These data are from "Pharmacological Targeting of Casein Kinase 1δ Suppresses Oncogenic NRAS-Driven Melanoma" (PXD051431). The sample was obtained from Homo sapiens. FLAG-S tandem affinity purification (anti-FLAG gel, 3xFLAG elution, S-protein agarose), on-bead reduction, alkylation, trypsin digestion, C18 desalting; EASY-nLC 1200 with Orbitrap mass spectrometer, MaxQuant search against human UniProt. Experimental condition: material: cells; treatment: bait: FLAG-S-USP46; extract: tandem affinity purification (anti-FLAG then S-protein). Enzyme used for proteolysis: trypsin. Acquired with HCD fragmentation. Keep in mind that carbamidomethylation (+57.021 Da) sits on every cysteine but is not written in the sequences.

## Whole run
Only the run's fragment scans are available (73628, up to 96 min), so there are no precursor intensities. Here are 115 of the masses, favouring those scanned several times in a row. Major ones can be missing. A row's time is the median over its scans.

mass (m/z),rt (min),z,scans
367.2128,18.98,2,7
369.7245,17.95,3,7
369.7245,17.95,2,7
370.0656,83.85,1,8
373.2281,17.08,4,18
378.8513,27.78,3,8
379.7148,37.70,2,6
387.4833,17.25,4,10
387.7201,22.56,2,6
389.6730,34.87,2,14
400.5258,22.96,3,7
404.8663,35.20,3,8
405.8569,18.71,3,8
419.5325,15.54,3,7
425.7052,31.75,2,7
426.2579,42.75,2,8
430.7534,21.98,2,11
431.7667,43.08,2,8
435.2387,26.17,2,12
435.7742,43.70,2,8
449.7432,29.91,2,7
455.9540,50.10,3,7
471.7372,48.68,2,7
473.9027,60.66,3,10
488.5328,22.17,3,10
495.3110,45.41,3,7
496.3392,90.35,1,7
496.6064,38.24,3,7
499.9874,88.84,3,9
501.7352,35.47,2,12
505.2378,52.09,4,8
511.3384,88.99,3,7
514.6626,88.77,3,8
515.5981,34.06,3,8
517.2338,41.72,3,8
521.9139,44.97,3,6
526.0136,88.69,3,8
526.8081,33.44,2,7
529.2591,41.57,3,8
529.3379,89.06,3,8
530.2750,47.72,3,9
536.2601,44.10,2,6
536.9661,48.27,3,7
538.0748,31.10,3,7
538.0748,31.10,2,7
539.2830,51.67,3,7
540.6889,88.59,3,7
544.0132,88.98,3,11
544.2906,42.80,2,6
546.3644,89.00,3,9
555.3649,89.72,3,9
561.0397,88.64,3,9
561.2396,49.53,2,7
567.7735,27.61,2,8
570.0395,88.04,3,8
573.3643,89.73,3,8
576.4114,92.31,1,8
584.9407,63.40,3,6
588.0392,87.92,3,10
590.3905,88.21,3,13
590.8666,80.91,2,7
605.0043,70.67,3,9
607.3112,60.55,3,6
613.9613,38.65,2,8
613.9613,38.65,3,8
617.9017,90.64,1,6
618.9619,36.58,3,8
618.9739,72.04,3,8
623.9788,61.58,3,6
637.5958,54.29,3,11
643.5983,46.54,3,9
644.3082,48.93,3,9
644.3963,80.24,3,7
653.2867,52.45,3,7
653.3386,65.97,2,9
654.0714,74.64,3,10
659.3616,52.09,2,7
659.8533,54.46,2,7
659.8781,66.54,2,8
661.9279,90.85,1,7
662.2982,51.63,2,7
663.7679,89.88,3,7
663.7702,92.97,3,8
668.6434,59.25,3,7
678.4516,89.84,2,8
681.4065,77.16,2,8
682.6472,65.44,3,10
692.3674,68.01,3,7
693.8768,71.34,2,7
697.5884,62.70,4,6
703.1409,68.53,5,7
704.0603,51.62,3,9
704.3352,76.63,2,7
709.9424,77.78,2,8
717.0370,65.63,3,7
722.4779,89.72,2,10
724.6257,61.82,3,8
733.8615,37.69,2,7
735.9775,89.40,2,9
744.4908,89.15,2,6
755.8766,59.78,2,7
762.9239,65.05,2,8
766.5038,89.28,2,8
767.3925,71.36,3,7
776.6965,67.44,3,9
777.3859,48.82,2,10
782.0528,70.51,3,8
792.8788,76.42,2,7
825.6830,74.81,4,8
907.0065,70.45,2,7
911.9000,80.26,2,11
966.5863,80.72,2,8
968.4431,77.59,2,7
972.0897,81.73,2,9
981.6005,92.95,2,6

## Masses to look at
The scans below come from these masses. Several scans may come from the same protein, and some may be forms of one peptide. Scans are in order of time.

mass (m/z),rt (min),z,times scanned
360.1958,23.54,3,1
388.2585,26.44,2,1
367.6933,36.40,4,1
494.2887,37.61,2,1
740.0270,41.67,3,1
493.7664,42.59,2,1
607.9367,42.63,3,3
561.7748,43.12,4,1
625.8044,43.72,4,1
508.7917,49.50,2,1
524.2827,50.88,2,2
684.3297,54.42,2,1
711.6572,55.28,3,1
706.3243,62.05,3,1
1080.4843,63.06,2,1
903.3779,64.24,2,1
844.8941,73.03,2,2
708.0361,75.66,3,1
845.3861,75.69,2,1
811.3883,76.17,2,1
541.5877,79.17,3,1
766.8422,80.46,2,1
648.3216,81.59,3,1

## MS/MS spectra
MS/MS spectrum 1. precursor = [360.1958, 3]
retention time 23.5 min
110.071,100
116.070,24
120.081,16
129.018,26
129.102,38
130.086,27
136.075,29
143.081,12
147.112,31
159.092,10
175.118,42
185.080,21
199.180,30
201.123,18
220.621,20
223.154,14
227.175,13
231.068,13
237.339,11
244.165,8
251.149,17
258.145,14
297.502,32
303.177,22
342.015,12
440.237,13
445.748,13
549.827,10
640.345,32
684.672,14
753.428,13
Best hit: STHLSLHQR - 0.99
From: Zinc finger protein 391 (ZNF391, Q9UJN7)
Identified fragments:
110.071 → imm(H)
175.118 → y1
220.621 → y3^2
297.502 → y7^3
303.177 → y2
440.237 → y3
445.748 → y7^2
640.345 → y5
753.428 → y6

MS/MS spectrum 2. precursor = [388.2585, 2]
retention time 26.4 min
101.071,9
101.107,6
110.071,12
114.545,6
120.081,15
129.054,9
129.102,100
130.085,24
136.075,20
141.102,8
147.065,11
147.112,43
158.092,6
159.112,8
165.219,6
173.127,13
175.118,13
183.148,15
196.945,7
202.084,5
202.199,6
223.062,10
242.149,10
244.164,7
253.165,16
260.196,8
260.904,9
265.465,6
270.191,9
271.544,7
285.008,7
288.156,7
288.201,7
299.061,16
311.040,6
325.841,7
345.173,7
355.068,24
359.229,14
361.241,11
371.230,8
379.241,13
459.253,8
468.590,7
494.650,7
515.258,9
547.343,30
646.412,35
Best hit: KVSVTLK picked at isotope +1 - 0.99
From: Zinc finger protein 391 (ZNF391, Q9UJN7)
Identified fragments:
101.107 → a1
129.102 → y1-H2O
130.085 → y1-NH3
147.112 → y1
260.196 → y2
288.156 → SVT internal
361.241 → y3
379.241 → parent-NH3^2
547.343 → y5
646.412 → y6

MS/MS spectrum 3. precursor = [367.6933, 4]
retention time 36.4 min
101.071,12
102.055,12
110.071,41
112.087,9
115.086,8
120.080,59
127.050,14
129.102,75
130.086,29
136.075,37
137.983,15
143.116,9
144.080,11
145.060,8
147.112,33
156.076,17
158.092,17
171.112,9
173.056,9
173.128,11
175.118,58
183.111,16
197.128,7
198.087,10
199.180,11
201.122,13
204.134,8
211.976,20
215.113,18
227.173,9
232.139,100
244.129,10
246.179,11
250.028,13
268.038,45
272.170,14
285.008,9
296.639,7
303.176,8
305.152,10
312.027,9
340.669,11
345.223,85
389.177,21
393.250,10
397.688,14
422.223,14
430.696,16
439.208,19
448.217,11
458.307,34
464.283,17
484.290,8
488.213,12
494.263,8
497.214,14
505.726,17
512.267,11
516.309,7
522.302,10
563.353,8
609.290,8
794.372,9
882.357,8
Best hit: KDLHDANTDLIGR - 0.99
From: Monocarboxylate transporter 1 (SLC16A1, P53985)
Identified fragments:
110.071 → imm(H)
112.087 → imm(R-NH3)
143.116 → IG-CO internal
158.092 → y1-NH3
171.112 → IG internal
175.118 → y1
199.180 → LI-CO internal
215.113 → y2-NH3
227.173 → LI internal
232.139 → y2
244.129 → b2
296.639 → b5-NH3^2
305.152 → b5^2
340.669 → b6^2
345.223 → y3
389.177 → b7-NH3^2
397.688 → b7^2
439.208 → b8-H2O^2
448.217 → b8^2
458.307 → y4
494.263 → b4
497.214 → b9-NH3^2
505.726 → b9^2
609.290 → b5
794.372 → b7

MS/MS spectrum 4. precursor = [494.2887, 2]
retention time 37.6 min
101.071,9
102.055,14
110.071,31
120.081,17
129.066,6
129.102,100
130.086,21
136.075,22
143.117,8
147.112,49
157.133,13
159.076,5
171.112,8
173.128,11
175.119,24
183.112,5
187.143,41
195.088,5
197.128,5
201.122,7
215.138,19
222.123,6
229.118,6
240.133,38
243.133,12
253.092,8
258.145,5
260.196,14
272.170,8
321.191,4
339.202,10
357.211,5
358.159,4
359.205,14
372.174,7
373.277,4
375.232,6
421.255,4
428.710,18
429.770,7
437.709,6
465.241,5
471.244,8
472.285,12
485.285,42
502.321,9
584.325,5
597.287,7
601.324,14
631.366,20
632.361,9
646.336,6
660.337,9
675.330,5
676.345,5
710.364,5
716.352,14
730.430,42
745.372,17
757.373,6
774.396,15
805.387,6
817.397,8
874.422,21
Best hit: EKVEELIK - 0.90
Identified fragments:
102.055 → a1
129.102 → y1-H2O
130.086 → y1-NH3
147.112 → y1
240.133 → b2-H2O
258.145 → b2
260.196 → y2
339.202 → b3-H2O
357.211 → b3
358.159 → VEE internal
372.174 → EEL internal
373.277 → y3
421.255 → y7-NH3^2
429.770 → y7^2
471.244 → VEEL internal
485.285 → parent-H2O^2
502.321 → y4
597.287 → b5-H2O
631.366 → y5
710.364 → b6-H2O
730.430 → y6

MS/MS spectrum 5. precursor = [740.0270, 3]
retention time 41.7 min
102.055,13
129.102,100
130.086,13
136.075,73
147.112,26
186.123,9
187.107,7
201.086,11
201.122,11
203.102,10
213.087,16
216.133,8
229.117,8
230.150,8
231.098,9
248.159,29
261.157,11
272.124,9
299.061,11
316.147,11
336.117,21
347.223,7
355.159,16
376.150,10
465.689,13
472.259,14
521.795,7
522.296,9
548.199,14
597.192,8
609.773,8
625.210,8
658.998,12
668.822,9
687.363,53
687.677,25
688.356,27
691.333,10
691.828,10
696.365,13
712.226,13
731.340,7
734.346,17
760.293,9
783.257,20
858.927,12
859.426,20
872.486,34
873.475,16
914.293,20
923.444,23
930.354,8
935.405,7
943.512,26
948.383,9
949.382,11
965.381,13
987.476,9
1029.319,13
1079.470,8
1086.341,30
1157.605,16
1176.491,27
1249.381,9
Best hit: (fo)-ESKEEETSIDVAGKPNEVTK - 0.80; or ES(fo)KEEETSIDVAGKPNEVTK - 0.05
The site of the modification is ambiguous.
From: Monocarboxylate transporter 1 (SLC16A1, P53985)
Identified fragments (top candidate):
102.055 → imm(E)
129.102 → y1-H2O
130.086 → y1-NH3
147.112 → y1
230.150 → y2-H2O
248.159 → y2
316.147 → SID internal
347.223 → y3
355.159 → b3-H2O
465.689 → b8-H2O^2
472.259 → y9^2
521.795 → y10^2
522.296 → y10^2 13C
687.363 → y6
687.677 → y19^3
734.346 → parent-NH3^3
760.293 → b6
858.927 → y16^2
859.426 → y16^2 13C
872.486 → y8
923.444 → y17^2
930.354 → b8-H2O
943.512 → y9
948.383 → b8
1157.605 → y11
1176.491 → b10

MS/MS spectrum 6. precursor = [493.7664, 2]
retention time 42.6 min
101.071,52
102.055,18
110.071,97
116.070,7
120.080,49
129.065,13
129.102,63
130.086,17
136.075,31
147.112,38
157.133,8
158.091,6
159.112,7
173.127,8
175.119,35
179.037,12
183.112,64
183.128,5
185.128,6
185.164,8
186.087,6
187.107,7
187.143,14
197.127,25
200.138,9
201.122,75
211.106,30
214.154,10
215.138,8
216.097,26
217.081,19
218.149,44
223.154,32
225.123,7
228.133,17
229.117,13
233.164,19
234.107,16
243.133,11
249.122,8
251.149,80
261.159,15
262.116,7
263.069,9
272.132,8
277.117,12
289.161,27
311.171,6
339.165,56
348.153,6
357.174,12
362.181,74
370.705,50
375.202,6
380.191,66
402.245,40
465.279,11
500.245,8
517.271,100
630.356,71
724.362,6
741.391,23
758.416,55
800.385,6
Best hit: EVQLQQNK - 0.99
From: Golgin subfamily B member 1 (GOLGB1, Q14789)
Identified fragments:
101.071 → imm(Q)
102.055 → a1
129.102 → y1-H2O
130.086 → y1-NH3
147.112 → y1
201.122 → a2
211.106 → b2-H2O
229.117 → b2
261.159 → y2
339.165 → b3-H2O
357.174 → b3
500.245 → y4-NH3
517.271 → y4
630.356 → y5
741.391 → y6-NH3
758.416 → y6

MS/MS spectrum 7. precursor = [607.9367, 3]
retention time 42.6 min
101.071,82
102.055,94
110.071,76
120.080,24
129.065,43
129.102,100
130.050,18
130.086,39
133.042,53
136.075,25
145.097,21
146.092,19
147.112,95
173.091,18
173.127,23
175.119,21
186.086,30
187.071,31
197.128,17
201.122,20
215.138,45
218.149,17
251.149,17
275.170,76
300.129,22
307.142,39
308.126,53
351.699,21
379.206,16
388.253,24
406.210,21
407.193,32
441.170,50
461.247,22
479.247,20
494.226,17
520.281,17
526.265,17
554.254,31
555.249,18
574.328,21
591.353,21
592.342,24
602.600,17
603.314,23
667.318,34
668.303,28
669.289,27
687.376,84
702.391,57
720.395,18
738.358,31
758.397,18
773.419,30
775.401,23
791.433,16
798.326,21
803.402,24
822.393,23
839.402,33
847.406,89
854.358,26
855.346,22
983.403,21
Best hit: unidentified

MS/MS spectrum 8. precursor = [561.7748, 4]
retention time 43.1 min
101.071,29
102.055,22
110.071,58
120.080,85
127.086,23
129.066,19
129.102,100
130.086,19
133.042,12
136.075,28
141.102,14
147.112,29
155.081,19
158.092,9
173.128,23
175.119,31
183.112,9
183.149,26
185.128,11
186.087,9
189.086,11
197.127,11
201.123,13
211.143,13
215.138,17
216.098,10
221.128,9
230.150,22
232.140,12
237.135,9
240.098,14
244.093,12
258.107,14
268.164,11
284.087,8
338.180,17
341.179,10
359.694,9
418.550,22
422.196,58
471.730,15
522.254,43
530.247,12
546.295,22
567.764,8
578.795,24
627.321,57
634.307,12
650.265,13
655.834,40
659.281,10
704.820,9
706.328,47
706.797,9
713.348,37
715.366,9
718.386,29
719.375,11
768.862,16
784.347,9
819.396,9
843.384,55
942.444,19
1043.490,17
Best hit: TKEQFGQDGPITVHCSAGVGR - 0.99
From: Receptor-type tyrosine-protein phosphatase F (PTPRF, P10586)
Identified fragments:
101.071 → imm(Q)
102.055 → imm(E)
110.071 → imm(H)
120.080 → imm(F)
127.086 → GP-CO internal
129.066 → AG internal
133.042 → imm(C(cam))
155.081 → GP internal
158.092 → y1-NH3
173.128 → TV-CO internal
175.119 → y1
183.112 → TV-H2O internal
183.149 → PI-CO internal
186.087 → GQ internal
197.127 → IT-H2O internal
201.123 → TV internal
211.143 → PI internal
215.138 → IT internal
216.098 → SAG internal
230.150 → b2
232.140 → y2
237.135 → VH internal
240.098 → EQ-H2O internal
244.093 → QD internal
258.107 → EQ internal
268.164 → GPI internal
338.180 → TVH internal
341.179 → b3-H2O
418.550 → y12^3
422.196 → y8^2
471.730 → y9^2
522.254 → y10^2
546.295 → y6
578.795 → y11^2
627.321 → y12^2
655.834 → y13^2
706.328 → y7
713.348 → y14^2
768.862 → y15-NH3^2
819.396 → b7
843.384 → y8
942.444 → y9
1043.490 → y10

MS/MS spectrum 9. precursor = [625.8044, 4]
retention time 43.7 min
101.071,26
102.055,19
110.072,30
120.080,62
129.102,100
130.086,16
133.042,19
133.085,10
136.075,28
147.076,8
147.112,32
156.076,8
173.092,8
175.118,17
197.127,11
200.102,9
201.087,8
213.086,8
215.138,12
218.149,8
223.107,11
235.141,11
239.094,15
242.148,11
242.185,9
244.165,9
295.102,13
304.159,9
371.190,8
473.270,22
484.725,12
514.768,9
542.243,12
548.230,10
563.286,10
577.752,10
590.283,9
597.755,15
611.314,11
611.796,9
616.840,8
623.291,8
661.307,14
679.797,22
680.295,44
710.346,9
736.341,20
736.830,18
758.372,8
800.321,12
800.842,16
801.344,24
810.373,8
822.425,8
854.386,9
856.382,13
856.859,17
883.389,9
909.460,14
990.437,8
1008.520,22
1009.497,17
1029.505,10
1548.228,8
Best hit: KKDQVTAQEIFQ(deam)DNHEDGPTAK - 0.45; or KKDQVTAQEIFQDNHEDGPTAK picked at isotope +1 - 0.15; or KKDQ(deam)VTAQEIFQDNHEDGPTAK - 0.10; or KKDQVTAQ(deam)EIFQDNHEDGPTAK - 0.10
From: X-ray repair cross-complementing protein 5 (XRCC5, P13010)
Identified fragments (top candidate):
101.071 → imm(Q)
102.055 → imm(E)
110.072 → imm(H)
120.080 → imm(F)
129.102 → b2^2
130.086 → y1-NH3
147.112 → y1
173.092 → TA internal
200.102 → AQ internal
218.149 → y2
371.190 → QEI internal
473.270 → y5
484.725 → y9^2
514.768 → b9^2
542.243 → y10^2
597.755 → y11-H2O^2
680.295 → y12^2
736.830 → y13^2
758.372 → b13-NH3^2
801.344 → y14^2
854.386 → y8
856.382 → y15-H2O^2
856.859 → y15-NH3^2

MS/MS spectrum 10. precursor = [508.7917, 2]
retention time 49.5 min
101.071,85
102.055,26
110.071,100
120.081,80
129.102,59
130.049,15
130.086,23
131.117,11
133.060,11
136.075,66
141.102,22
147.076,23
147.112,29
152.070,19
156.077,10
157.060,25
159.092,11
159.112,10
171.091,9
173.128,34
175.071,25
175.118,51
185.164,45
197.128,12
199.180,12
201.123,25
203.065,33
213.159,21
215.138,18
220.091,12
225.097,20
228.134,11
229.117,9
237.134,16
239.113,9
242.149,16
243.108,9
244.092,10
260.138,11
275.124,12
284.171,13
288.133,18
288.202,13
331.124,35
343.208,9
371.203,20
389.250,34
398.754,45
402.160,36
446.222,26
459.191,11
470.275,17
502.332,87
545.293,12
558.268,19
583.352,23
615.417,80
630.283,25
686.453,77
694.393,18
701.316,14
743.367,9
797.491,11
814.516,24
Best hit: SDQAIITLR - 0.99
From: Basigin (BSG, P35613)
Identified fragments:
101.071 → imm(Q)
175.071 → a2
175.118 → y1
203.065 → b2
288.202 → y2
331.124 → b3
389.250 → y3
398.754 → y7-H2O^2
402.160 → b4
502.332 → y4
615.417 → y5
686.453 → y6
797.491 → y7-NH3
814.516 → y7

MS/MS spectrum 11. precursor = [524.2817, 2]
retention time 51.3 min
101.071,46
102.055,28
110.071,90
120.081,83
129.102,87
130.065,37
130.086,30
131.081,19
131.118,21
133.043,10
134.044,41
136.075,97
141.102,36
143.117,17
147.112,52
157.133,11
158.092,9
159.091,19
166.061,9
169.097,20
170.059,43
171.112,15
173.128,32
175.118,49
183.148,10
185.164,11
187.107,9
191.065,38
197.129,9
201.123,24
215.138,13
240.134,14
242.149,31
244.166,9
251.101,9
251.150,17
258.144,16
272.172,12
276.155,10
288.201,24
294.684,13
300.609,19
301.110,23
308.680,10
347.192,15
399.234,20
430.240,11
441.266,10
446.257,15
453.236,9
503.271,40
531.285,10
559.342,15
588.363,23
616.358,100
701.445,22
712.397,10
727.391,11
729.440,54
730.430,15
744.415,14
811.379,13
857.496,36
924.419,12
Best hit: RAQFILQGD - 0.98
From: Complement C3 (C3, Q2UVX4, Bos taurus), a common contaminant
Identified fragments:
101.071 → imm(Q)
120.081 → imm(F)
134.044 → y1
191.065 → y2
301.110 → y3-H2O
308.680 → b5^2
503.271 → b4
588.363 → a5
616.358 → b5
701.445 → a6
729.440 → b6
857.496 → b7

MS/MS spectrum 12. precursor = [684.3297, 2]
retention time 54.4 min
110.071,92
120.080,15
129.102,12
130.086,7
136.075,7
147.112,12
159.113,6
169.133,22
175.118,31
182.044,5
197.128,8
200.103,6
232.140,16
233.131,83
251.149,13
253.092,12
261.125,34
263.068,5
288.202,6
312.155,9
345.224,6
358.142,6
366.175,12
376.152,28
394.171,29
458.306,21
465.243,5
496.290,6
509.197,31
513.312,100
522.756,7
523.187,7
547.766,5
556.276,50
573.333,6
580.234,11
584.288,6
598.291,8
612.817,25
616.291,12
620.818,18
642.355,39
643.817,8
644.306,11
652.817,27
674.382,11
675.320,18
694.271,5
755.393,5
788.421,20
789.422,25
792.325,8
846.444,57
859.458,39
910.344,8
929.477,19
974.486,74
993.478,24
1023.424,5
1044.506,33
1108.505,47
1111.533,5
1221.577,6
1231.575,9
Relative to scan 3, the neutral mass is about 100.10 Da lighter. The peaks in common include that scan's y1, y2, y3 and y4. Moved by the same mass: scan 3's b4 to 394.171 (b3 here), b5 to 509.197 (b4 here), b7 to 694.271 (b6 here).
Best hit: (fo)-DLHDANTDLIGR - 0.85
From: Monocarboxylate transporter 1 (SLC16A1, P53985)
Identified fragments:
110.071 → imm(H)
175.118 → y1
232.140 → y2
345.224 → y3
366.175 → a3
394.171 → b3
458.306 → y4
509.197 → b4
547.766 → y10-NH3^2
556.276 → y10^2
573.333 → y5
580.234 → b5
612.817 → y11^2
674.382 → y6
675.320 → parent-H2O^2
694.271 → b6
788.421 → y7
859.458 → y8
910.344 → b8
974.486 → y9
1023.424 → b9

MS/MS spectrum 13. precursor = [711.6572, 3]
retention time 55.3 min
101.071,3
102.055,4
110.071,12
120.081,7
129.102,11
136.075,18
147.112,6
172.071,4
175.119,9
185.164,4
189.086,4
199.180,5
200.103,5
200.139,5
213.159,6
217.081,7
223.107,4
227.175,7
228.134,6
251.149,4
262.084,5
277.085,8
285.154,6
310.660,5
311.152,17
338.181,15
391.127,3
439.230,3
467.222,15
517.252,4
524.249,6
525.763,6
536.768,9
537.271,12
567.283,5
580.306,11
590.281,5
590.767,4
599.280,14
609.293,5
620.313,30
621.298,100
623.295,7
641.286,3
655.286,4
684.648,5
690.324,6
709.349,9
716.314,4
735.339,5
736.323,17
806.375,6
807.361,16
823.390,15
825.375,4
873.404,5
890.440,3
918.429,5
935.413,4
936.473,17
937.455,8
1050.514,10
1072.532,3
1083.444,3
Best hit: SELHIENLNM(ox)EADPGQ(deam)YR - 0.70
From: Basigin (BSG, P35613), if the peptide is right
Identified fragments:
102.055 → imm(E)
110.071 → imm(H)
136.075 → imm(Y)
175.119 → y1
189.086 → a2
200.139 → NL-CO internal
217.081 → b2
228.134 → NL internal
251.149 → LH internal
262.084 → NM(ox) internal
277.085 → M(ox)E internal
311.152 → y5^2
338.181 → y2
391.127 → NM(ox)E internal
439.230 → a4
467.222 → b4
517.252 → b9-NH3^2
524.249 → y4
525.763 → b9^2
580.306 → b5
590.281 → b10-H2O^2
590.767 → b10-NH3^2
599.280 → b10^2
621.298 → y5
655.286 → b11-NH3^2
690.324 → parent-CH4SO^3
709.349 → b6
736.323 → y6
807.361 → y7
823.390 → b7
936.473 → b8
1050.514 → b9
1083.444 → y9

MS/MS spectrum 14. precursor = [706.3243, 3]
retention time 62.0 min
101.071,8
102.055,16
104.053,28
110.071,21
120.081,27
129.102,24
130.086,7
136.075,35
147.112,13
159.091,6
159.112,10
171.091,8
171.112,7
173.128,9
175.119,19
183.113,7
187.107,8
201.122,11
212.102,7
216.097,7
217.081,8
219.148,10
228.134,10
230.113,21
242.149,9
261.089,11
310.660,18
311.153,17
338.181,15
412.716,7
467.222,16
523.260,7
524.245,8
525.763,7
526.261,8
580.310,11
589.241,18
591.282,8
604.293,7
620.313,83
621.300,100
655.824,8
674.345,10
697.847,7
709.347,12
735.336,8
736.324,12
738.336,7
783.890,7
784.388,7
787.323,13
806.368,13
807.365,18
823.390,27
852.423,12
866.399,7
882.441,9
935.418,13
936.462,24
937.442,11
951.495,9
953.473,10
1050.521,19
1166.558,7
Best hit: SELHIENLNMEADPGQYR picked at isotope +1 - 0.65; or SELHIENLNMEADPGQ(deam)YR - 0.15
Either deamidation, or the instrument picked a heavier isotope.
From: Basigin (BSG, P35613), if the peptide is right
Identified fragments (top candidate):
101.071 → imm(Q)
102.055 → imm(E)
104.053 → imm(M)
110.071 → imm(H)
136.075 → imm(Y)
175.119 → y1
217.081 → b2
228.134 → NL internal
261.089 → ME internal
310.660 → y5^2
338.181 → y2
467.222 → b4
523.260 → y4
525.763 → b9^2
526.261 → b9^2 13C
580.310 → b5
591.282 → b10^2
620.313 → y5
709.347 → b6
735.336 → y6
806.368 → y7
807.365 → y7 13C
823.390 → b7
935.418 → y8
1050.521 → b9

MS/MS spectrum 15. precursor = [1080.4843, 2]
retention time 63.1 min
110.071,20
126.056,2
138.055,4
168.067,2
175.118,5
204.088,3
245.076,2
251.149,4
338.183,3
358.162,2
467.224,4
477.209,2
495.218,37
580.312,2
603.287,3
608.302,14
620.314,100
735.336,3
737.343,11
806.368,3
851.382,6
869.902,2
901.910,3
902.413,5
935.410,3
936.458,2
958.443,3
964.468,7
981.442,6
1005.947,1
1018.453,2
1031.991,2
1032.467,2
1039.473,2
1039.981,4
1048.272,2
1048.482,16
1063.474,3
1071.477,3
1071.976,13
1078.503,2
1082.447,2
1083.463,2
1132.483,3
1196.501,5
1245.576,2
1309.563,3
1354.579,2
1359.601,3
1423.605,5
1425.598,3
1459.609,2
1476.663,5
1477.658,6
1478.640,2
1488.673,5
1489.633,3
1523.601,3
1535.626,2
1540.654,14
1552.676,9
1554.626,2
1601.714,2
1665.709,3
Best hit: (fo)-SELHIENLNM(ox)EADPGQYR - 0.80
From: Basigin (BSG, P35613), if the peptide is right
Identified fragments:
110.071 → imm(H)
175.118 → y1
245.076 → b2
251.149 → LH internal
338.183 → y2
358.162 → b3
467.224 → a4
477.209 → b4-H2O
495.218 → b4
603.287 → y5-NH3
608.302 → b5
620.314 → y5
735.336 → y6
737.343 → b6
806.368 → y7
851.382 → b7
869.902 → y15-CH4SO^2
901.910 → y15^2
902.413 → y15^2 13C
935.410 → y8
958.443 → y16^2
964.468 → b8
1018.453 → y9-CH4SO
1048.482 → parent-CH4SO^2
1071.477 → parent-H2O^2
1071.976 → parent-NH3^2
1078.503 → b9
1082.447 → y9
1196.501 → y10
1245.576 → y11-CH4SO
1309.563 → y11
1354.579 → b11
1423.605 → y12
1425.598 → b12
1523.601 → b13-NH3
1535.626 → y13-NH3
1540.654 → b13
1552.676 → y13

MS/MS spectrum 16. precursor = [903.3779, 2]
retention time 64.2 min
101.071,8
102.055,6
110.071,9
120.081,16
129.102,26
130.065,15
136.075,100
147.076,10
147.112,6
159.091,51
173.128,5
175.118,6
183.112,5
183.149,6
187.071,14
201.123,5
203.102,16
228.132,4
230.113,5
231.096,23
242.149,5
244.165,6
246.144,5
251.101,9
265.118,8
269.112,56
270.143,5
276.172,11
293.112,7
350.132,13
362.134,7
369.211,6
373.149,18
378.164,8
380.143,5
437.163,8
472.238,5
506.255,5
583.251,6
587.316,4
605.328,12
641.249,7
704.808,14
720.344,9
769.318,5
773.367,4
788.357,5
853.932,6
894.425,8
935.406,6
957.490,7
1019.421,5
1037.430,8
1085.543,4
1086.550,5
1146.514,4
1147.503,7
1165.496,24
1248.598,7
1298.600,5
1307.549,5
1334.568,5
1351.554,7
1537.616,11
Best hit: TEFKVDSDDQWGEYS - 0.99
From: Basigin (BSG, P35613)
Identified fragments:
101.071 → imm(Q)
102.055 → imm(E)
120.081 → imm(F)
136.075 → imm(Y)
159.091 → imm(W)
187.071 → GE internal
203.102 → a2
231.096 → b2
251.101 → y2-H2O
265.118 → EY-CO internal
269.112 → y2
293.112 → EY internal
350.132 → GEY internal
373.149 → WGE internal
378.164 → b3
380.143 → y3-H2O
437.163 → y4-H2O
506.255 → b4
583.251 → b10^2
587.316 → b5-H2O
605.328 → b5
641.249 → y5
704.808 → b12^2
720.344 → b6
769.318 → y6
1019.421 → b9-H2O
1037.430 → b9
1147.503 → b10-H2O
1165.496 → b10
1334.568 → b11-NH3
1351.554 → b11
1537.616 → b13

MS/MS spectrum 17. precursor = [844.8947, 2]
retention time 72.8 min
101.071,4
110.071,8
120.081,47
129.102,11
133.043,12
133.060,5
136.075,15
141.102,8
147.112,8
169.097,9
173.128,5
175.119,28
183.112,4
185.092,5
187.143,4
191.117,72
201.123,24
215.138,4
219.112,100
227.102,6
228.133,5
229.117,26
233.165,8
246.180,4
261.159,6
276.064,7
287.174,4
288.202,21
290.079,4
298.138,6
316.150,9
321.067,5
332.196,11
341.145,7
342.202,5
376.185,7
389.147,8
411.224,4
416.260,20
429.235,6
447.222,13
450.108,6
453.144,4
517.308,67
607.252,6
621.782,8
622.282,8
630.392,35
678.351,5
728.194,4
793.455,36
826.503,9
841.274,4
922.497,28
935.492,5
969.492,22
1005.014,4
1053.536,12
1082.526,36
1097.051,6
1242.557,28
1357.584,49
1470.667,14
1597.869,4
Best hit: AFLDCCEYITQLR - 0.99
From: Complement C3 (C3, Q2UVX4, Bos taurus), a common contaminant
Identified fragments:
101.071 → imm(Q)
120.081 → imm(F)
133.043 → imm(C(cam))
136.075 → imm(Y)
175.119 → y1
187.143 → IT-CO internal
191.117 → a2
201.123 → LD-CO internal
215.138 → IT internal
219.112 → b2
229.117 → LD internal
233.165 → FL-CO internal
261.159 → FL internal
276.064 → DC internal
288.202 → y2
290.079 → CE internal
321.067 → CC internal
332.196 → b3
376.185 → FLD internal
389.147 → LDC internal
416.260 → y3
447.222 → b4
450.108 → CCE internal
453.144 → CEY internal
517.308 → y4
607.252 → b5
621.782 → y9^2
622.282 → y9^2 13C
630.392 → y5
793.455 → y6
922.497 → y7
1082.526 → y8
1242.557 → y9
1357.584 → y10
1470.667 → y11

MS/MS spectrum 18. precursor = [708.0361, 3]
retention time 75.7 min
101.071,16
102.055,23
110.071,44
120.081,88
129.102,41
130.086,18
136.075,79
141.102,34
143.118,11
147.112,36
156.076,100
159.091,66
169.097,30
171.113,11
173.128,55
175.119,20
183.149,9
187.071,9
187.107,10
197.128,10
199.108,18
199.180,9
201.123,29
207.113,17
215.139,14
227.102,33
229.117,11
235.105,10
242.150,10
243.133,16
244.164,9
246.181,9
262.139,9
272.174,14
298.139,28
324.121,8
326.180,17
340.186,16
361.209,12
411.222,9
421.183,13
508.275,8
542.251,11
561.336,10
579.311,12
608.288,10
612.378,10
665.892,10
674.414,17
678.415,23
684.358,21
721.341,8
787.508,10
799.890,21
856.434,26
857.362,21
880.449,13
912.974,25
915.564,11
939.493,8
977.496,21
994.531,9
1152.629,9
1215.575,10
Best hit: APELLFRPDLIGEESEGIH - 0.99
From: Alpha-centractin (ACTR1A, P61163)
Identified fragments:
102.055 → imm(E)
110.071 → imm(H)
120.081 → imm(F)
141.102 → a2
156.076 → y1
169.097 → b2
298.139 → b3
326.180 → y3
340.186 → PEL internal
411.222 → b4
542.251 → y5
799.890 → y14^2
856.434 → y15^2
857.362 → y8
912.974 → y16^2
977.496 → y17^2
1152.629 → b10

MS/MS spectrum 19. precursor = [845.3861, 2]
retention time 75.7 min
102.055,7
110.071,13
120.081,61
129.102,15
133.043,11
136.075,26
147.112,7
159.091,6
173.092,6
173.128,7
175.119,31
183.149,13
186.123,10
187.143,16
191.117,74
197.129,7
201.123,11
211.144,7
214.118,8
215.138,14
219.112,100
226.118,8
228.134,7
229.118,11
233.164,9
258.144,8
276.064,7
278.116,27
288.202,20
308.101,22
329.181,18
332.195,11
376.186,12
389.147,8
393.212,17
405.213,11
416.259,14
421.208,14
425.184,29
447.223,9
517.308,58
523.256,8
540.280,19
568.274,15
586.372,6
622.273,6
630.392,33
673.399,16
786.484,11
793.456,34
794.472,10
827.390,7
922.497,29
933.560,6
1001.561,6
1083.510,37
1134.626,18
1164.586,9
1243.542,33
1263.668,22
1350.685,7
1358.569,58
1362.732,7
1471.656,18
Best hit: unidentified

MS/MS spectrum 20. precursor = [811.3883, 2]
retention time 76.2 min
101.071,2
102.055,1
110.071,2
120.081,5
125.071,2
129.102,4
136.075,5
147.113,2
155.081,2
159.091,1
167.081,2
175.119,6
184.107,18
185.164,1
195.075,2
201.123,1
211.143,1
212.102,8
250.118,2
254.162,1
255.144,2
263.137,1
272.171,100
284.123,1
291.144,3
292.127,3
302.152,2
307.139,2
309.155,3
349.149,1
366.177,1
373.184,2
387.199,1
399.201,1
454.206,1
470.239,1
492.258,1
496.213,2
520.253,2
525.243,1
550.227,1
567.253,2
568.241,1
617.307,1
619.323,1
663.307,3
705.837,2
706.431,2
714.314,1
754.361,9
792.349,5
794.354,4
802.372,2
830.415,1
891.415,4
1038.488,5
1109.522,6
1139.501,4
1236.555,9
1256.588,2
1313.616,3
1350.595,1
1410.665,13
Best hit: NPPGFAFVEFEDPR - 0.99
From: Serine/arginine-rich splicing factor 3 (SRSF3, P84103) (or a close relative)
Identified fragments:
102.055 → imm(E)
120.081 → imm(F)
155.081 → PG internal
175.119 → y1
184.107 → a2
195.075 → b2-NH3
212.102 → b2
254.162 → y2-H2O
255.144 → y2-NH3
272.171 → y2
291.144 → b3-H2O
292.127 → b3-NH3
309.155 → b3
349.149 → b4-NH3
366.177 → b4
373.184 → PGFA internal
387.199 → y3
399.201 → PPGF internal
470.239 → PPGFA internal
496.213 → b5-NH3
520.253 → PGFAF internal
567.253 → b6-NH3
617.307 → PPGFAF internal
619.323 → PGFAFV internal
663.307 → y5
705.837 → y12^2
754.361 → y13^2
792.349 → y6
802.372 → parent-H2O^2
830.415 → b8
891.415 → y7
1038.488 → y8
1109.522 → y9
1256.588 → y10
1313.616 → y11
1350.595 → b12
1410.665 → y12

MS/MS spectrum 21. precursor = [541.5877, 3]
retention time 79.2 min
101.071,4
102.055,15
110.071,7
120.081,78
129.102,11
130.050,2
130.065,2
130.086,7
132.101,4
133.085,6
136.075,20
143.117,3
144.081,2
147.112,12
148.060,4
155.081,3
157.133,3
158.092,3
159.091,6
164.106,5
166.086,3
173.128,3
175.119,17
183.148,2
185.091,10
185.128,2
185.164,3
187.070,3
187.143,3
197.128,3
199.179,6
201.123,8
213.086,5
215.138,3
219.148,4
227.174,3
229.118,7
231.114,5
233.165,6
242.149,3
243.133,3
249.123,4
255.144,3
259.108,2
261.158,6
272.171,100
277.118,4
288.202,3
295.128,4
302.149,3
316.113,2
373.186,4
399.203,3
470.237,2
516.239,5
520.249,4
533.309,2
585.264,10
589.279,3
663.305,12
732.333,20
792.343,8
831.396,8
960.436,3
Compared with scan 20, the neutral mass is about 0.98 Da heavier. Recurring here: that scan's y1, y2, y5 and y6. Shifted by that mass: scan 20's b2 to 213.086, b8 to 831.396.
Best hit: N(deam)PPGFAFVEFEDPR - 0.98
From: Serine/arginine-rich splicing factor 3 (SRSF3, P84103) (or a close relative)
Identified fragments:
102.055 → imm(E)
120.081 → imm(F)
155.081 → PG internal
158.092 → y1-NH3
175.119 → y1
185.091 → a2
201.123 → VE-CO internal
213.086 → b2
229.118 → VE internal
249.123 → EF-CO internal
255.144 → y2-NH3
259.108 → EF-H2O internal
272.171 → y2
277.118 → EF internal
302.149 → PGF internal
373.186 → PGFA internal
399.203 → PPGF internal
470.237 → PPGFA internal
516.239 → y4
520.249 → PGFAF internal
585.264 → b6
663.305 → y5
732.333 → b7
792.343 → y6
831.396 → b8
960.436 → b9

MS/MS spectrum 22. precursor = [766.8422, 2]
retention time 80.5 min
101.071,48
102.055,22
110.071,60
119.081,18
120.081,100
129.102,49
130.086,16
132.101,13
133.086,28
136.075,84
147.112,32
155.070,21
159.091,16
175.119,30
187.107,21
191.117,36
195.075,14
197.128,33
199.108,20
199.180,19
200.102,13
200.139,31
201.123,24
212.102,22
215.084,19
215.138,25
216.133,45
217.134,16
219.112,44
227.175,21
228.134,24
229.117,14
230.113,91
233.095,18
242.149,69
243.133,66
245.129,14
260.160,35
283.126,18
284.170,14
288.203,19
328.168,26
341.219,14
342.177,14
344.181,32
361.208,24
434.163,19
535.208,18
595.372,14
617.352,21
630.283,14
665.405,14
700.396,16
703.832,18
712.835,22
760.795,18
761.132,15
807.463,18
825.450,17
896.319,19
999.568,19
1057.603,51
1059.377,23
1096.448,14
Against scan 17, this peptide measures about 156.10 Da lighter. The peaks in common include that scan's b2. Moved by the same mass: scan 17's y2 to 132.101 (y1 here), y3 to 260.160 (y2 here), y4 to 361.208 (y3 here).
Best hit: AFLDCCEYITQL - 0.99
From: Complement C3 (C3, Q2UVX4, Bos taurus), a common contaminant
Identified fragments:
101.071 → imm(Q)
102.055 → imm(E)
120.081 → imm(F)
132.101 → y1
136.075 → imm(Y)
191.117 → a2
219.112 → b2
242.149 → y2-H2O
243.133 → y2-NH3
260.160 → y2
344.181 → y3-NH3
361.208 → y3
896.319 → b7
1059.377 → b8

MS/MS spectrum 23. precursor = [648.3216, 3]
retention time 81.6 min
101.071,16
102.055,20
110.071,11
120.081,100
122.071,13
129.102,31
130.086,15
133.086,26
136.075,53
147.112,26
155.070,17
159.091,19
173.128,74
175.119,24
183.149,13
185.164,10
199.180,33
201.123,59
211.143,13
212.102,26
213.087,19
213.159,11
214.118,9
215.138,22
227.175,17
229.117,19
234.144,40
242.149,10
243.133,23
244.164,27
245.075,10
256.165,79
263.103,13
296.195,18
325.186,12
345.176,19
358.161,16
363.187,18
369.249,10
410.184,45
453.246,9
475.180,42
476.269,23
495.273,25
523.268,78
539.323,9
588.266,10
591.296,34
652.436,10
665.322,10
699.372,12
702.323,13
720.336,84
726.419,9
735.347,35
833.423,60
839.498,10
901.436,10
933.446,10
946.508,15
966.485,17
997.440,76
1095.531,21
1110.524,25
Best hit: (fo)-HLMLPDFDLLEDIESK - 0.85
From: X-ray repair cross-complementing protein 5 (XRCC5, P13010)
Identified fragments:
102.055 → imm(E)
110.071 → imm(H)
120.081 → imm(F)
129.102 → y1-H2O
130.086 → y1-NH3
147.112 → y1
183.149 → LP-CO internal
199.180 → LL-CO internal
201.123 → DL-CO internal
211.143 → LP internal
213.087 → PD internal
215.138 → LE-CO internal
227.175 → LL internal
229.117 → DL internal
234.144 → y2
243.133 → LE internal
245.075 → ED internal
263.103 → DF internal
345.176 → y3-H2O
358.161 → LED internal
363.187 → y3
410.184 → b3
475.180 → PDFD internal
476.269 → y4
495.273 → a4
523.268 → b4
588.266 → PDFDL internal
591.296 → y5
702.323 → y6-H2O
720.336 → y6
735.347 → b6
833.423 → y7
946.508 → y8
997.440 → b8
1110.524 → b9

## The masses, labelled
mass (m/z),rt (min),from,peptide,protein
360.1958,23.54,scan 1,STHLSLHQR,ZNF391
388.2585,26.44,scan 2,KVSVTLK picked at isotope +1,ZNF391
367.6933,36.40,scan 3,KDLHDANTDLIGR,SLC16A1
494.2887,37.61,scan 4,EKVEELIK,-
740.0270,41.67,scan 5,(fo)-ESKEEETSIDVAGKPNEVTK (site uncertain),SLC16A1
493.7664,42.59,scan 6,EVQLQQNK,GOLGB1
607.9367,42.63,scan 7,no label,-
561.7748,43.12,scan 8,TKEQFGQDGPITVHCSAGVGR,PTPRF
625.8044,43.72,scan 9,KKDQVTAQEIFQ(deam)DNHEDGPTAK (modification uncertain),XRCC5
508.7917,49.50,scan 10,SDQAIITLR,BSG
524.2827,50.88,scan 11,RAQFILQGD,"C3 of Bos taurus, a contaminant"
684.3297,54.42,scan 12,(fo)-DLHDANTDLIGR,SLC16A1
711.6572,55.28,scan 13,SELHIENLNM(ox)EADPGQ(deam)YR (uncertain),"BSG, if the peptide is right"
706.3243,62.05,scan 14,SELHIENLNMEADPGQYR picked at isotope +1 (uncertain),"BSG, if the peptide is right"
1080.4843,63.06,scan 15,(fo)-SELHIENLNM(ox)EADPGQYR (uncertain),"BSG, if the peptide is right"
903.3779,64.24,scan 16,TEFKVDSDDQWGEYS,BSG
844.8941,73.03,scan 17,AFLDCCEYITQLR,"C3 of Bos taurus, a contaminant"
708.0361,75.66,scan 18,APELLFRPDLIGEESEGIH,ACTR1A
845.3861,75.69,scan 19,no label,-
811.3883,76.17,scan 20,NPPGFAFVEFEDPR,SRSF3 (or a close relative)
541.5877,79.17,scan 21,N(deam)PPGFAFVEFEDPR,SRSF3 (or a close relative)
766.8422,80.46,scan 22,AFLDCCEYITQL,"C3 of Bos taurus, a contaminant"
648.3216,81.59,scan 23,(fo)-HLMLPDFDLLEDIESK,XRCC5

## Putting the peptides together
- Scans 1 and 2: 2 peptides of Zinc finger protein 391 (ZNF391, Q9UJN7). These scans cover residues 45-51 and 177-185 of its 358 residues.
- Scans 3, 5 and 12: 3 peptides of Monocarboxylate transporter 1 (SLC16A1, P53985). These scans cover residues 224-236 and 460-479 of its 500 residues.
- Scans 9 and 23: 2 peptides of X-ray repair cross-complementing protein 5 (XRCC5, P13010). These scans cover residues 82-97 and 544-565 of its 732 residues.
- Scans 10 and 16: 2 peptides of Basigin (BSG, P35613). These scans cover residues 188-202 and 309-317 of its 385 residues. Scans 13, 14 and 15 may belong here too.
- Scans 11, 17 and 22: 3 peptides of Complement C3 (C3, Q2UVX4, Bos taurus), a common contaminant. These scans cover residues 708-716 and 721-733 of its 1661 residues.